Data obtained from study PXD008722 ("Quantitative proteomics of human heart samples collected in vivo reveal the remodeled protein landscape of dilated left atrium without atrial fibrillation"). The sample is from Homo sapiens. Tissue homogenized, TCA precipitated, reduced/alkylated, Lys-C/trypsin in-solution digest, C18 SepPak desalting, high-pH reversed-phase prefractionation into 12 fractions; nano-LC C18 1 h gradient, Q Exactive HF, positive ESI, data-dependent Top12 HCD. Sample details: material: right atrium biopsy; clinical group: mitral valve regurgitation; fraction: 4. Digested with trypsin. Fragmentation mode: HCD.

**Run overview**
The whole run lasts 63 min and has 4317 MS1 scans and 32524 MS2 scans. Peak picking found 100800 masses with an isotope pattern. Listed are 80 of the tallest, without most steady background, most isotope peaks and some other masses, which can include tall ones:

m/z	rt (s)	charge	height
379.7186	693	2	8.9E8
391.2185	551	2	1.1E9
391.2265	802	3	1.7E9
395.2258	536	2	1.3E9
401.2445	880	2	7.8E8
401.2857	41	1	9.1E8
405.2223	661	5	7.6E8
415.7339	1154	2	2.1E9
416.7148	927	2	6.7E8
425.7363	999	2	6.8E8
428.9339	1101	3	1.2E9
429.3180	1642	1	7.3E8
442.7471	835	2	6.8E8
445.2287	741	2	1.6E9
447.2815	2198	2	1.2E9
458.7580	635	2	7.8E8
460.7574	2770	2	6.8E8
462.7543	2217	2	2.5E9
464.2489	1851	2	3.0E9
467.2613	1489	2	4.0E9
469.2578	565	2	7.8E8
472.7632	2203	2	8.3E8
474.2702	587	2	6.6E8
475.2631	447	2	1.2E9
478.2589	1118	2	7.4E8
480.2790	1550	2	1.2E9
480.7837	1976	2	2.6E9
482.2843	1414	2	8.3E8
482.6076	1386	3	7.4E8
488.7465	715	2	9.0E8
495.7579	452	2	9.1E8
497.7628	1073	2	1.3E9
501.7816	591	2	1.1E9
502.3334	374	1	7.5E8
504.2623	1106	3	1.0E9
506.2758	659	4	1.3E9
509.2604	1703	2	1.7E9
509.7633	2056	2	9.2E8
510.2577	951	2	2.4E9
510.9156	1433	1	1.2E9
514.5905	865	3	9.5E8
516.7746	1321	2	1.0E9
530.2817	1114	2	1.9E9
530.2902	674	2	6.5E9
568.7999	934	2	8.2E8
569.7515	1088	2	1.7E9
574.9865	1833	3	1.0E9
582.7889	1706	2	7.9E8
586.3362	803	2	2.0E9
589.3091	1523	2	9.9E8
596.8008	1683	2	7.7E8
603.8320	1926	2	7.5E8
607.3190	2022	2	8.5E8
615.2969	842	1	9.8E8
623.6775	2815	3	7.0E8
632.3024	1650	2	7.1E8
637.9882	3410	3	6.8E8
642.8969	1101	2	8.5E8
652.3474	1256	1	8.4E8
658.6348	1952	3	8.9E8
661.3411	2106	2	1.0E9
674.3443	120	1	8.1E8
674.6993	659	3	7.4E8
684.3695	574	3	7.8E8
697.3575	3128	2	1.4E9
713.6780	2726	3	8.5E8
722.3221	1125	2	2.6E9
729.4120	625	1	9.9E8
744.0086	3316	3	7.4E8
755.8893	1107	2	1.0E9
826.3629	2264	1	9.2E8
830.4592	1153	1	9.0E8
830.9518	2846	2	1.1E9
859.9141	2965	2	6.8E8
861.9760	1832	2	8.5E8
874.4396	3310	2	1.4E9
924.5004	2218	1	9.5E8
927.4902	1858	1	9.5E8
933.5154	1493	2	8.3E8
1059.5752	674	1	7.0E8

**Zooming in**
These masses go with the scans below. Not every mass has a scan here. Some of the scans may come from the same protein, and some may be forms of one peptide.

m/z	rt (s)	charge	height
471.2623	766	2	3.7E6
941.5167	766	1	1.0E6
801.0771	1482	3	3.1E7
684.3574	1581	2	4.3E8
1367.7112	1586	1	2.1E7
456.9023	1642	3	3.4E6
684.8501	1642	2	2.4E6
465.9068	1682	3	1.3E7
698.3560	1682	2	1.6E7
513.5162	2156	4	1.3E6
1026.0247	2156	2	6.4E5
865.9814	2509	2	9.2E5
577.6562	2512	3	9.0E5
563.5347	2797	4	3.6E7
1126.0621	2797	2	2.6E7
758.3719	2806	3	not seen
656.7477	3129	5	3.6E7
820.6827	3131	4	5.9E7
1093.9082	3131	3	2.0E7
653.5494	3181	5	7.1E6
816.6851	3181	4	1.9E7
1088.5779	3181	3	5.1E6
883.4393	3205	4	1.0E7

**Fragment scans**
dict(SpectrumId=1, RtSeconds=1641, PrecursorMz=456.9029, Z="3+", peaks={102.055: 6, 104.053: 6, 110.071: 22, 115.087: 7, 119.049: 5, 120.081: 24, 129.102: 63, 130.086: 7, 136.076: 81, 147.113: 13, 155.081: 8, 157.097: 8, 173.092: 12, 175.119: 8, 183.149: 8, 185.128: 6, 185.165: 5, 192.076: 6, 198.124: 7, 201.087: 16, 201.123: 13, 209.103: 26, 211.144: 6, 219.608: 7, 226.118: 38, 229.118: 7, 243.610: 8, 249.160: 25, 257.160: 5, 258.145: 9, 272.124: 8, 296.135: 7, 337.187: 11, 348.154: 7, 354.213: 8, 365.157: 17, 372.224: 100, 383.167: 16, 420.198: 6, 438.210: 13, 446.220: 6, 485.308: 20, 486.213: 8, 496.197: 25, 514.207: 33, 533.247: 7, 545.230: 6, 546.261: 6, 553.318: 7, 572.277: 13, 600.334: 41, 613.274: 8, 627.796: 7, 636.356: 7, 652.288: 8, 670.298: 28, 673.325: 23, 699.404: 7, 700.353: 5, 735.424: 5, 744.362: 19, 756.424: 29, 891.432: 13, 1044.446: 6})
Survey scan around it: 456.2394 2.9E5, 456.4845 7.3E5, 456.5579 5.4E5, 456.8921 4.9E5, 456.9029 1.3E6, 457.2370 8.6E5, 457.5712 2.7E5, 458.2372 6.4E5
Labelled peaks:
ion	m/z
y3+	372.224
y1-H2O+	129.102
y5+	600.334
PQ internal	226.118
b5+	514.207
y7+	756.424
b7+	670.298
b2+	209.103
b5-H2O+	496.197
immonium H	110.071
y4+	485.308
b4-H2O+	365.157
b4+	383.167
y1+	147.113
N[+0.9840]L-CO internal	201.123
y2-NH3+	258.145
y3-H2O+	354.213
b6+	613.274
a5+	486.213
VG internal	157.097
b7-H2O+	652.288
LP-CO internal	183.149
GVN[+0.9840] internal	272.124
b3+	296.135
y6+	699.404
y1-NH3+	130.086
PQ-CO internal	198.124
N[+0.9840]L internal	229.118
LP internal	211.144
immonium M	104.053
y2-H2O+	257.160
Match: AHSSMVGVN[+0.9840]LPQK [0.99]
Protein: Phosphoglycerate kinase 1 (PGK1, P00558)

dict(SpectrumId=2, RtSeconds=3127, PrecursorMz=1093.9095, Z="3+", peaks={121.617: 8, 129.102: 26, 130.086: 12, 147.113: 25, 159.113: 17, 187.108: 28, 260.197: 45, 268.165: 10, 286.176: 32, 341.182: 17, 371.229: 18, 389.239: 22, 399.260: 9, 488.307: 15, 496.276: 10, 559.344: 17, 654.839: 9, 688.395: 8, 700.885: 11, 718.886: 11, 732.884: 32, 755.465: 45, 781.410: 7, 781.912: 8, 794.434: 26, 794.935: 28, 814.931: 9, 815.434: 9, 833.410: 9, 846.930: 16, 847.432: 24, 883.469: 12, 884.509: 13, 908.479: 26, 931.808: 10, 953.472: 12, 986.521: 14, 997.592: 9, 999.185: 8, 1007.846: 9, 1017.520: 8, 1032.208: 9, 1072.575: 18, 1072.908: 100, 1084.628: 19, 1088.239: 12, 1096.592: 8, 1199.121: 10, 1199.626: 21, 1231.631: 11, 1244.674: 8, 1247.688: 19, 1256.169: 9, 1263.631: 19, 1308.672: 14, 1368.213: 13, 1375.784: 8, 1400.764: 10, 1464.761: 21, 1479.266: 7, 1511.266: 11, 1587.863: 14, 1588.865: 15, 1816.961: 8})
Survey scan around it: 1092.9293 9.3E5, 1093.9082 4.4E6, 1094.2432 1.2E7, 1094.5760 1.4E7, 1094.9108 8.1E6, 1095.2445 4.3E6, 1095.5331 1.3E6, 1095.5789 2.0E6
Labelled peaks:
ion	m/z
y2+	260.197
y7+	755.465
b3+	286.176
b14++	732.884
y14++ 13C	794.935
b2+	187.108
y1-H2O+	129.102
y16++	908.479
y14++	794.434
y1+	147.113
b16++ 13C	847.432
y3+	389.239
y22++ 13C	1199.626
b14+	1464.761
y11+	1247.688
y10+	1084.628
precursor-CH4SO+++	1072.575
y3-H2O+	371.229
PDK internal	341.182
y5+	559.344
a2+	159.113
b16++	846.930
y14+ 13C	1588.865
y4+	488.307
y18++	986.521
y14+	1587.863
b12+	1308.672
y8+	884.509
y1-NH3+	130.086
b8+	883.469
precursor-NH3+++	1088.239
y22++	1199.121
b14-CH4SO+	1400.764
PVAVE internal	496.276
b3-H2O+	268.165
b4+	399.260
b12++	654.839
y9+	997.592
b12-CH4SO+	1244.674
y12+	1375.784
b15++ 13C	781.912
b10+	1096.592
y12++	688.395
b15++	781.410
Match: SVVLM[+15.9949]SHLGRPDGVPMPDKYSLEPVAVELK [0.99]
Protein: Phosphoglycerate kinase 1 (PGK1, P00558)

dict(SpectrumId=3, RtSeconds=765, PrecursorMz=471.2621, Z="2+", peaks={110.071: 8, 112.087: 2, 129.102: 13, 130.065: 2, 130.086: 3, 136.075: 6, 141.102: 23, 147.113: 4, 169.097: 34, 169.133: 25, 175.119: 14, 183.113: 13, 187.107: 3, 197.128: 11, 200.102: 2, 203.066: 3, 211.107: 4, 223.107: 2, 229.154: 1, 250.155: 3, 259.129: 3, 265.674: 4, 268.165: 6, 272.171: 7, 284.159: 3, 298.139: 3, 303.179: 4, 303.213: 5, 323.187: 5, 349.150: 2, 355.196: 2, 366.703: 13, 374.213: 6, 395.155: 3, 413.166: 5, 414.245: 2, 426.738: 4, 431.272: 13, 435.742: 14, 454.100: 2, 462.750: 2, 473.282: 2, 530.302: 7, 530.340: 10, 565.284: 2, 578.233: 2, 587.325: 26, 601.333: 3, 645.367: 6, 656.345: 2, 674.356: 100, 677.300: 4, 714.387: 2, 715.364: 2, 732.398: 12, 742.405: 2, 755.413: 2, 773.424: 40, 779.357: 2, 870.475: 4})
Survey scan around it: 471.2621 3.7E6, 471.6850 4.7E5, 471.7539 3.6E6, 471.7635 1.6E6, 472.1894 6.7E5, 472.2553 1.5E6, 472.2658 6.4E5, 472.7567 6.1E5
Labelled peaks:
ion	m/z
y8+	674.356
y9+	773.424
b2+	169.097
y7+	587.325
PV-CO internal	169.133
a2+	141.102
y10++	435.742
y1+	175.119
PV internal	197.128
y6+	530.302
b3+	268.165
y4+	374.213
y10-H2O++	426.738
y10+	870.475
PVS internal	284.159
VS internal	187.107
b3-H2O+	250.155
b4+	355.196
y8-H2O+	656.345
y9-H2O+	755.413
precursor-NH3++	462.750
y5+	473.282
GAA internal	200.102
immonium R-NH3	112.087
Match: APVSGGVGAAR [0.99]
Protein: 3-hydroxyisobutyrate dehydrogenase, mitochondrial (HIBADH, P31937)

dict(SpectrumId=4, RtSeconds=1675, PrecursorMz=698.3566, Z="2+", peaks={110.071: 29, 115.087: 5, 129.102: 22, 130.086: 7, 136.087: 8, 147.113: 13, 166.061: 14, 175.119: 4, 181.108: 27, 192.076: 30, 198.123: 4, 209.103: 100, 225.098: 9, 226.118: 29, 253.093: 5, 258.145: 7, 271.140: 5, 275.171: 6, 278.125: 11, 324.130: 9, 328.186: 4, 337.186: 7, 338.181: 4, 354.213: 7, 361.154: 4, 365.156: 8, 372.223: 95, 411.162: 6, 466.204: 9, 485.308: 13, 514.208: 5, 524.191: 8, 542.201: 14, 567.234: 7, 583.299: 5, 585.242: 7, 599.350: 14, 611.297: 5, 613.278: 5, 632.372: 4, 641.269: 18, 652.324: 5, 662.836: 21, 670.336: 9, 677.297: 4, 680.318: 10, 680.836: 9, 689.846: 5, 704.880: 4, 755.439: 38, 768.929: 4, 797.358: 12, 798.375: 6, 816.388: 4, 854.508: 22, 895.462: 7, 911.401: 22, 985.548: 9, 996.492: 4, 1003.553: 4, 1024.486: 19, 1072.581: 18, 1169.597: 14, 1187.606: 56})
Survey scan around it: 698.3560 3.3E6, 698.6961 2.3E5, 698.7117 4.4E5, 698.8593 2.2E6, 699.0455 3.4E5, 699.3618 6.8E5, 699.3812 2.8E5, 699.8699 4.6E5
Relative to scan 1, this peptide measures about 27.01 Da heavier. The peaks in common include scan 1's b2+, y1+, y3+ and y4+.
Labelled peaks:
ion	m/z
b2+	209.103
y3+	372.223
y11+	1187.606
y7+	755.439
immonium H	110.071
PQ internal	226.118
a2+	181.108
y8+	854.508
b9+	911.401
y1-H2O+	129.102
y12++	662.836
b10+	1024.486
b6+	641.269
y10+	1072.581
b5+	542.201
y11-H2O+	1169.597
y5+	599.350
y1+	147.113
y4+	485.308
b8+	797.358
b3+	324.130
y9+	985.548
HS[+27.9949]-CO internal	225.098
b5-H2O+	524.191
y2-NH3+	258.145
y1-NH3+	130.086
y3-H2O+	354.213
b4+	411.162
y2+	275.171
a5+	514.208
GVN internal	271.140
precursor-NH3++	689.846
HS[+27.9949] internal	253.093
a6+	613.278
PQ-CO internal	198.123
a10+	996.492
Match: AHS[+27.9949]SMVGVNLPQK [0.90]
Protein: Phosphoglycerate kinase 1 (PGK1, P00558)

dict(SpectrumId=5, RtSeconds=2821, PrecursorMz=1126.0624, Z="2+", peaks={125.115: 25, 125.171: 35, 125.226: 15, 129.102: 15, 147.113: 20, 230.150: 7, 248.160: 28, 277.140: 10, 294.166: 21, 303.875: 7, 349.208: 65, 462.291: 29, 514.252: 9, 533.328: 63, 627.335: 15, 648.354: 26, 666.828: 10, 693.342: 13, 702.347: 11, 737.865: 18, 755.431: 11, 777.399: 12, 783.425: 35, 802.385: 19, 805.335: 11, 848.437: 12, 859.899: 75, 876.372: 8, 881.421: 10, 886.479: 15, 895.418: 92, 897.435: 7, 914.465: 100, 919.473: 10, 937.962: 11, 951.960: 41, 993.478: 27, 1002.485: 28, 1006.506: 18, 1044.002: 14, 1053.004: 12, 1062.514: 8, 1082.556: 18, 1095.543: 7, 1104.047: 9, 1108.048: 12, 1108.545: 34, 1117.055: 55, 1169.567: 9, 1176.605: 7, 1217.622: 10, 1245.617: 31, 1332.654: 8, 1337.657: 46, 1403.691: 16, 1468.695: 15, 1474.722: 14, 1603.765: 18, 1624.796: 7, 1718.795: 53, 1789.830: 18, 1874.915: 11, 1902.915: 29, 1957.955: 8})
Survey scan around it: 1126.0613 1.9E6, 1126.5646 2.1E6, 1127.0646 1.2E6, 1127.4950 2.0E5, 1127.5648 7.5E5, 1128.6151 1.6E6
Labelled peaks:
ion	m/z
b8+	914.465
b17++	895.418
b16++	859.899
y3+	349.208
y5+	533.328
precursor-H2O++	1117.055
b16+	1718.795
y13+	1337.657
b18++	951.960
b7+	783.425
b11+	1245.617
b18+	1902.915
y4+	462.291
y2+	248.160
b19++	1002.485
b19-H2O++	993.478
y6+	648.354
b2+	294.166
y1+	147.113
b15++	802.385
b14++	737.865
b15+	1603.765
b10+	1082.556
b17+	1789.830
y10+	1006.506
b13+	1403.691
b5+	627.335
y14+	1468.695
y1-H2O+	129.102
b20-H2O++	1044.002
b14+	1474.722
b13-H2O++	693.342
y8+	848.437
b20++	1053.004
y7+	777.399
a7+	755.431
b13++	702.347
a18+	1874.915
b2-NH3+	277.140
y9+	919.473
b12++	666.828
a11+	1217.622
b4+	514.252
y11+	1169.567
b12+	1332.654
y19+	1957.955
y2-H2O+	230.150
b8-NH3+	897.435
y16+	1624.796
Match: HRGYLGVMPAYSAAEDALTTK [0.99]
Protein: Ketimine reductase mu-crystallin (CRYM, Q14894)

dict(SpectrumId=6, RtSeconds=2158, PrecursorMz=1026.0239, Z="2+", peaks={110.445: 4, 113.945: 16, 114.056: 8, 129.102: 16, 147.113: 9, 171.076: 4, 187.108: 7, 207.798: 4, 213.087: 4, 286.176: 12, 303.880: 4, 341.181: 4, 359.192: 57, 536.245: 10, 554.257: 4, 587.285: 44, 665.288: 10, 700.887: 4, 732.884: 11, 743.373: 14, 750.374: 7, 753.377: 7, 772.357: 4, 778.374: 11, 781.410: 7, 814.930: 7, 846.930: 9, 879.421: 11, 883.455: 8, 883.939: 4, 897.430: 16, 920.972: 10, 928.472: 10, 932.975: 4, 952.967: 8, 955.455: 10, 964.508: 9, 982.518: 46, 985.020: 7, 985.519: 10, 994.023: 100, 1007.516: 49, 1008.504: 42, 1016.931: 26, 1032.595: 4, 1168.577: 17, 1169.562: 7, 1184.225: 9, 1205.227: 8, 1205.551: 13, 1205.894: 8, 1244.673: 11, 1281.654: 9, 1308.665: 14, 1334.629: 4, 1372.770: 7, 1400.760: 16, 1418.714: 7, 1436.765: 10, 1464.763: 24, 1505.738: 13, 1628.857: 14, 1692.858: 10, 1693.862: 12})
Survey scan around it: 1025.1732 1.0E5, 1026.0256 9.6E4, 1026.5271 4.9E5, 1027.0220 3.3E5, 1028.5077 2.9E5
Relative to scan 2, the neutral mass is about 1228.67 Da lighter. The peaks in common include that scan's b2+, b3+, b12+, b14+, b14++, b15++, b16++ and y1+. Moved by the same mass: that scan's y14+ to 359.192 (y3+ here).
Labelled peaks:
ion	m/z
precursor-CH4SO++	994.023
y3+	359.192
y18++	982.518
y5+	587.285
b14+	1464.763
y11+	1168.577
y1-H2O+	129.102
b14-CH4SO+	1400.760
b16-CH4SO+	1628.857
b12+	1308.665
y7+	743.373
y14+	1505.738
b16+ 13C	1693.862
b3+	286.176
b12-CH4SO+	1244.673
b14++	732.884
a14+	1436.765
b16+	1692.858
y9+	955.455
y1+	147.113
y12+	1281.654
b16++	846.930
b18++	952.967
y13+	1418.714
b15++	781.410
b2+	187.108
y14++	753.377
y3-H2O+	341.181
b10-CH4SO+	1032.595
y17++	932.975
Match: SVVLM[+15.9949]SHLGRPDGVPMPDK [0.99]
Protein: Phosphoglycerate kinase 1 (PGK1, P00558)

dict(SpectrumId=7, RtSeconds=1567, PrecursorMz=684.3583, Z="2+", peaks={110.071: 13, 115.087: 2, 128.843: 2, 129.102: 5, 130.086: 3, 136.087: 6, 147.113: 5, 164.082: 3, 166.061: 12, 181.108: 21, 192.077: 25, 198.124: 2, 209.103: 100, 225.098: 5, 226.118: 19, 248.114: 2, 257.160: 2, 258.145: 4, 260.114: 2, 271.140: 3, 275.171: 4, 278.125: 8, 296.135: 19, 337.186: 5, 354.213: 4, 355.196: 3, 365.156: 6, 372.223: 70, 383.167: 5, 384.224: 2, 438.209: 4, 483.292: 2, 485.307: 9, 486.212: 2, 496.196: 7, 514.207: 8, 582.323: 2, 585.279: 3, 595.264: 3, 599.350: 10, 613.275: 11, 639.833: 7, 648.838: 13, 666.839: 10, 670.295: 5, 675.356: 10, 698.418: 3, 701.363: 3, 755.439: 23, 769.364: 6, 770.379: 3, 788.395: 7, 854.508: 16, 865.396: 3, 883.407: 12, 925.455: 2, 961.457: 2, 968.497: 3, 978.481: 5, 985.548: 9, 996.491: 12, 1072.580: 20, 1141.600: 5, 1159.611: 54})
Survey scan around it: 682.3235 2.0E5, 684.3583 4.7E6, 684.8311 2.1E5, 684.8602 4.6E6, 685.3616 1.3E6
Relative to scan 1, the neutral mass is about 0.98 Da lighter. Shared peaks include that scan's b3+, b4+, b5+, b6+, b7+, y1+, y3+ and y4+. Moved by the same mass: scan 1's y5+ to 599.350, y6+ to 698.418, y7+ to 755.439.
Labelled peaks:
ion	m/z
b2+	209.103
y3+	372.223
y11+	1159.611
y7+	755.439
a2+	181.108
y10+	1072.580
PQ internal	226.118
b3+	296.135
y8+	854.508
immonium H	110.071
y12++	648.838
b10+	996.491
b9+	883.407
b6+	613.275
precursor-H2O++	675.356
y5+	599.350
y4+	485.307
y9+	985.548
b5+	514.207
b3-H2O+	278.125
b5-H2O+	496.196
y12-H2O++	639.833
b8+	769.364
b4-H2O+	365.156
HS internal	225.098
b7+	670.295
y1-H2O+	129.102
y1+	147.113
b10-H2O+	978.481
y11-H2O+	1141.600
b4+	383.167
y3-H2O+	354.213
y2+	275.171
y2-NH3+	258.145
b6-H2O+	595.264
y6+	698.418
b9-H2O+	865.396
a6+	585.279
GVN internal	271.140
y3-NH3+	355.196
a10+	968.497
y1-NH3+	130.086
PQ-CO internal	198.124
y2-H2O+	257.160
y5-NH3+	582.323
a5+	486.212
GVNL internal	384.224
Match: AHSSMVGVNLPQK [0.99]
Protein: Phosphoglycerate kinase 1 (PGK1, P00558)

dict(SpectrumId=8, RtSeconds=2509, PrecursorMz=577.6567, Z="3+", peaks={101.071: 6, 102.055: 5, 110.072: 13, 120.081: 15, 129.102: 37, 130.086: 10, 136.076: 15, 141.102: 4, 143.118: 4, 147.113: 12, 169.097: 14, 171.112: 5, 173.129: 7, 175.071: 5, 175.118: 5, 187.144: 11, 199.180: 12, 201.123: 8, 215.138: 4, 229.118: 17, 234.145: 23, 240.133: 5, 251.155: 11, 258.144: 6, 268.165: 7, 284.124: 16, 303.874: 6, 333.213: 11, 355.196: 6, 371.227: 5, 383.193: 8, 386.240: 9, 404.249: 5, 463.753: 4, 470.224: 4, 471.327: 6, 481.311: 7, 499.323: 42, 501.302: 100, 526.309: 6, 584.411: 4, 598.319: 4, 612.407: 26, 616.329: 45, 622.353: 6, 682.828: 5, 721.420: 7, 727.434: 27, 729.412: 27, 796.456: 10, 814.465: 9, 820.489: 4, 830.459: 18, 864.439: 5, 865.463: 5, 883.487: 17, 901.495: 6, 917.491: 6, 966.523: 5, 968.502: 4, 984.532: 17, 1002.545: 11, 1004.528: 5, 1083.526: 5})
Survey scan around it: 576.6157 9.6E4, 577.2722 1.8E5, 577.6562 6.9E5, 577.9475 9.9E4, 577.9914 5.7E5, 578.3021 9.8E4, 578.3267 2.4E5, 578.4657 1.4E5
Labelled peaks:
ion	m/z
y5+	501.302
y6+	616.329
b5+	499.323
y1-H2O+	129.102
b7+	727.434
y7+	729.412
b6+	612.407
y2+	234.145
y8+	830.459
ID internal	229.118
b9-H2O+	883.487
b10-H2O+	984.532
DPA internal	284.124
b2-NH3+	169.097
y1+	147.113
TI-CO internal	187.144
b10+	1002.545
y3+	333.213
y5++	251.155
b8-H2O+	796.456
y1-NH3+	130.086
b4+	386.240
b8+	814.465
SL internal	201.123
DPAV internal	383.193
b5-H2O+	481.311
PAV internal	268.165
SL-CO internal	173.129
a5+	471.327
GSL internal	258.144
b9+	901.495
PAVS internal	355.196
y9+	917.491
SS internal	175.071
y4+	404.249
GSLL internal	371.227
AV internal	171.112
GSL-H2O internal	240.133
y10+	1004.528
y6-H2O+	598.319
TI internal	215.138
a6+	584.411
AV-CO internal	143.118
Match: KGSLLIDSSTIDPAVSK [0.99]
Protein: 3-hydroxyisobutyrate dehydrogenase, mitochondrial (HIBADH, P31937)

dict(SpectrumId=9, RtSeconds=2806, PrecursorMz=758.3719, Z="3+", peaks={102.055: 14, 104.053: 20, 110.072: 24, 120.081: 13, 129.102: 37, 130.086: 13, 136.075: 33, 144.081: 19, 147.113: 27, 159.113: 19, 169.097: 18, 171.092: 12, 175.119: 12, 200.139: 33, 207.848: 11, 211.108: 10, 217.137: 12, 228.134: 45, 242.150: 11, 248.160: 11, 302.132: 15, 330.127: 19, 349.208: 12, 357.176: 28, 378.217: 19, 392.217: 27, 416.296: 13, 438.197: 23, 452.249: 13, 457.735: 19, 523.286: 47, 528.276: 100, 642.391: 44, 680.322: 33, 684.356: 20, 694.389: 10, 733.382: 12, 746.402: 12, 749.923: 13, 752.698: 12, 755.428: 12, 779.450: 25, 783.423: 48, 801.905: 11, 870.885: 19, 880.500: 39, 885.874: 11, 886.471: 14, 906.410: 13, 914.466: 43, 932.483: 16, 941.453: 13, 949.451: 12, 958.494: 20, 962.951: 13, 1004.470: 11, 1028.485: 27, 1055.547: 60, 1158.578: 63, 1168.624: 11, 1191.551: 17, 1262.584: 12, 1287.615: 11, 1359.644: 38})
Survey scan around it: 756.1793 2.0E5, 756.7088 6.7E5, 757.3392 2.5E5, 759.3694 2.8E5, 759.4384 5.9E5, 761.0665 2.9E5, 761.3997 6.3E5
Against scan 5, this peptide measures about 21.98 Da heavier. The peaks in common include that scan's b7+, b8+, y1+, y2+ and y3+. Moved by the same mass, divided by the ion's charge: that scan's b16++ to 870.885, b17++ to 906.410, b18++ to 962.951, y9+ to 941.453, y10+ to 1028.485.
Labelled peaks:
ion	m/z
b7+	783.423
b8+	914.466
y13+	1359.644
y1-H2O+	129.102
y13++	680.322
immonium Y	136.075
y10+	1028.485
y1+	147.113
b7++	392.217
immonium H	110.072
immonium M	104.053
b6+	684.356
b8++	457.735
b16++	870.885
y11+	1191.551
a8+	886.471
y9+	941.453
y1-NH3+	130.086
b17++	906.410
b18++	962.951
y12+	1262.584
a7+	755.428
y3+	349.208
precursor-NH3+++	752.698
b19-H2O++	1004.470
y2+	248.160
Match: HRGYLGVMPAYSAAEDALTTK with a sodium ion in place of a proton (+21.982 Da) (unlocalised) [0.90]
Protein: Ketimine reductase mu-crystallin (CRYM, Q14894)

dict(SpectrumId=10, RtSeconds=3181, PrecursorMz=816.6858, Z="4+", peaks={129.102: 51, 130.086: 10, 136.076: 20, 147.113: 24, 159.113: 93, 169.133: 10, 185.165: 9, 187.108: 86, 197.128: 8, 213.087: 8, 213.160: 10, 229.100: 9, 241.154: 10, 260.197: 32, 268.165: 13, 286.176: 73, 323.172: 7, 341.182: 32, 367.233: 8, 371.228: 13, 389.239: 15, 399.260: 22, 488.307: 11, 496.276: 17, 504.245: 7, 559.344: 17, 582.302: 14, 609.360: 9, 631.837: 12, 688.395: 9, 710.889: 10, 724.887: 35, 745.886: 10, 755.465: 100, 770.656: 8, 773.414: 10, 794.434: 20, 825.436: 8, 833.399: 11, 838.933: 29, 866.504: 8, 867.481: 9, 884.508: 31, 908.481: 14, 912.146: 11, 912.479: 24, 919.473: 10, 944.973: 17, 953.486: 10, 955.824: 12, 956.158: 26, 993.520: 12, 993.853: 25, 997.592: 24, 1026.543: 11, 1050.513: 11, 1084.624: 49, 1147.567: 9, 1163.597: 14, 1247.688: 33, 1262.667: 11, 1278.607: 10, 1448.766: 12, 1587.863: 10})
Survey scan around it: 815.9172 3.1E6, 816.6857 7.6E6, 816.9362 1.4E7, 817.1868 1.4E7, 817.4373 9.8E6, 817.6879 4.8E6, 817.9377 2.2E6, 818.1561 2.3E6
Compared with scan 2, this peptide measures about 15.99 Da lighter. Recurring here: that scan's y8+, y9+, y10+, y11+, y12++, y14+, y14++ and y16++. Shifted by that mass, divided by the ion's charge: that scan's b8+ to 867.481, b14+ to 1448.766, b14++ to 724.887, b15++ to 773.414, b16++ to 838.933.
Labelled peaks:
ion	m/z
y7+	755.465
a2+	159.113
b2+	187.108
b3+	286.176
y1-H2O+	129.102
y10+	1084.624
b14++	724.887
y11+	1247.688
y2+	260.197
PDK internal	341.182
y8+	884.508
b16++	838.933
y26+++ 13C	956.158
y27+++ 13C	993.853
y9+	997.592
y25+++ 13C	912.479
y1+	147.113
b4+	399.260
y14++	794.434
immonium Y	136.076
y5+	559.344
b18++	944.973
PVAVE internal	496.276
y3+	389.239
y16++	908.481
b3-H2O+	268.165
y3-H2O+	371.228
b14+	1448.766
y26+++	955.824
y27+++	993.520
y4+	488.307
y25+++	912.146
y28+++	1026.543
b15++	773.414
y1-NH3+	130.086
y14+	1587.863
VL internal	213.160
VP-CO internal	169.133
VL-CO internal	185.165
b8+	867.481
PM internal	229.100
y12++	688.395
PVAVEL internal	609.360
y8-H2O+	866.504
PD internal	213.087
VP internal	197.128
PVAV internal	367.233
PDKY internal	504.245
Match: SVVLMSHLGRPDGVPMPDKYSLEPVAVELK [0.99]
Protein: Phosphoglycerate kinase 1 (PGK1, P00558)

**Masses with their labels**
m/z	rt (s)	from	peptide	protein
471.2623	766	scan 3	APVSGGVGAAR	HIBADH
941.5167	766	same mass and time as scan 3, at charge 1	APVSGGVGAAR	HIBADH
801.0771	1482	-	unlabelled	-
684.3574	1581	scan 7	AHSSMVGVNLPQK	PGK1
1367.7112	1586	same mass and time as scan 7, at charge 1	AHSSMVGVNLPQK	PGK1
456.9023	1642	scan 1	AHSSMVGVN[+0.9840]LPQK	PGK1
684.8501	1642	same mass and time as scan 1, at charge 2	AHSSMVGVN[+0.9840]LPQK	PGK1
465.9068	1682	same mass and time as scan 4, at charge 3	AHS[+27.9949]SMVGVNLPQK	PGK1
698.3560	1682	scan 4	AHS[+27.9949]SMVGVNLPQK	PGK1
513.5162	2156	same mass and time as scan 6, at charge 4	SVVLM[+15.9949]SHLGRPDGVPMPDK	PGK1
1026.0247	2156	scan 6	SVVLM[+15.9949]SHLGRPDGVPMPDK	PGK1
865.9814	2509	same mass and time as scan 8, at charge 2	KGSLLIDSSTIDPAVSK	HIBADH
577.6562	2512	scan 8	KGSLLIDSSTIDPAVSK	HIBADH
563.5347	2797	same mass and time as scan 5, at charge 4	HRGYLGVMPAYSAAEDALTTK	CRYM
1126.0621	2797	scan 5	HRGYLGVMPAYSAAEDALTTK	CRYM
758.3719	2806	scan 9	HRGYLGVMPAYSAAEDALTTK plus a sodium ion in place of a proton (+21.982 Da), site not determined	CRYM
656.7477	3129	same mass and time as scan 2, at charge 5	SVVLM[+15.9949]SHLGRPDGVPMPDKYSLEPVAVELK	PGK1
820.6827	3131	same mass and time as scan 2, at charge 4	SVVLM[+15.9949]SHLGRPDGVPMPDKYSLEPVAVELK	PGK1
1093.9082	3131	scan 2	SVVLM[+15.9949]SHLGRPDGVPMPDKYSLEPVAVELK	PGK1
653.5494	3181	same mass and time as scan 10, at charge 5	SVVLMSHLGRPDGVPMPDKYSLEPVAVELK	PGK1
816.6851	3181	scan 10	SVVLMSHLGRPDGVPMPDKYSLEPVAVELK	PGK1
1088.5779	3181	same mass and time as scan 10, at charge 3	SVVLMSHLGRPDGVPMPDKYSLEPVAVELK	PGK1
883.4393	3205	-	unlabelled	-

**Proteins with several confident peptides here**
- Scans 1, 2, 4, 6, 7 and 10: 3 peptides of Phosphoglycerate kinase 1 (PGK1, P00558). These scans cover residues 57-86 and 172-184 of its 417 residues.
- Scans 3 and 8: 2 peptides of 3-hydroxyisobutyrate dehydrogenase, mitochondrial (HIBADH, P31937). These scans cover residues 125-141 and 157-167 of its 336 residues.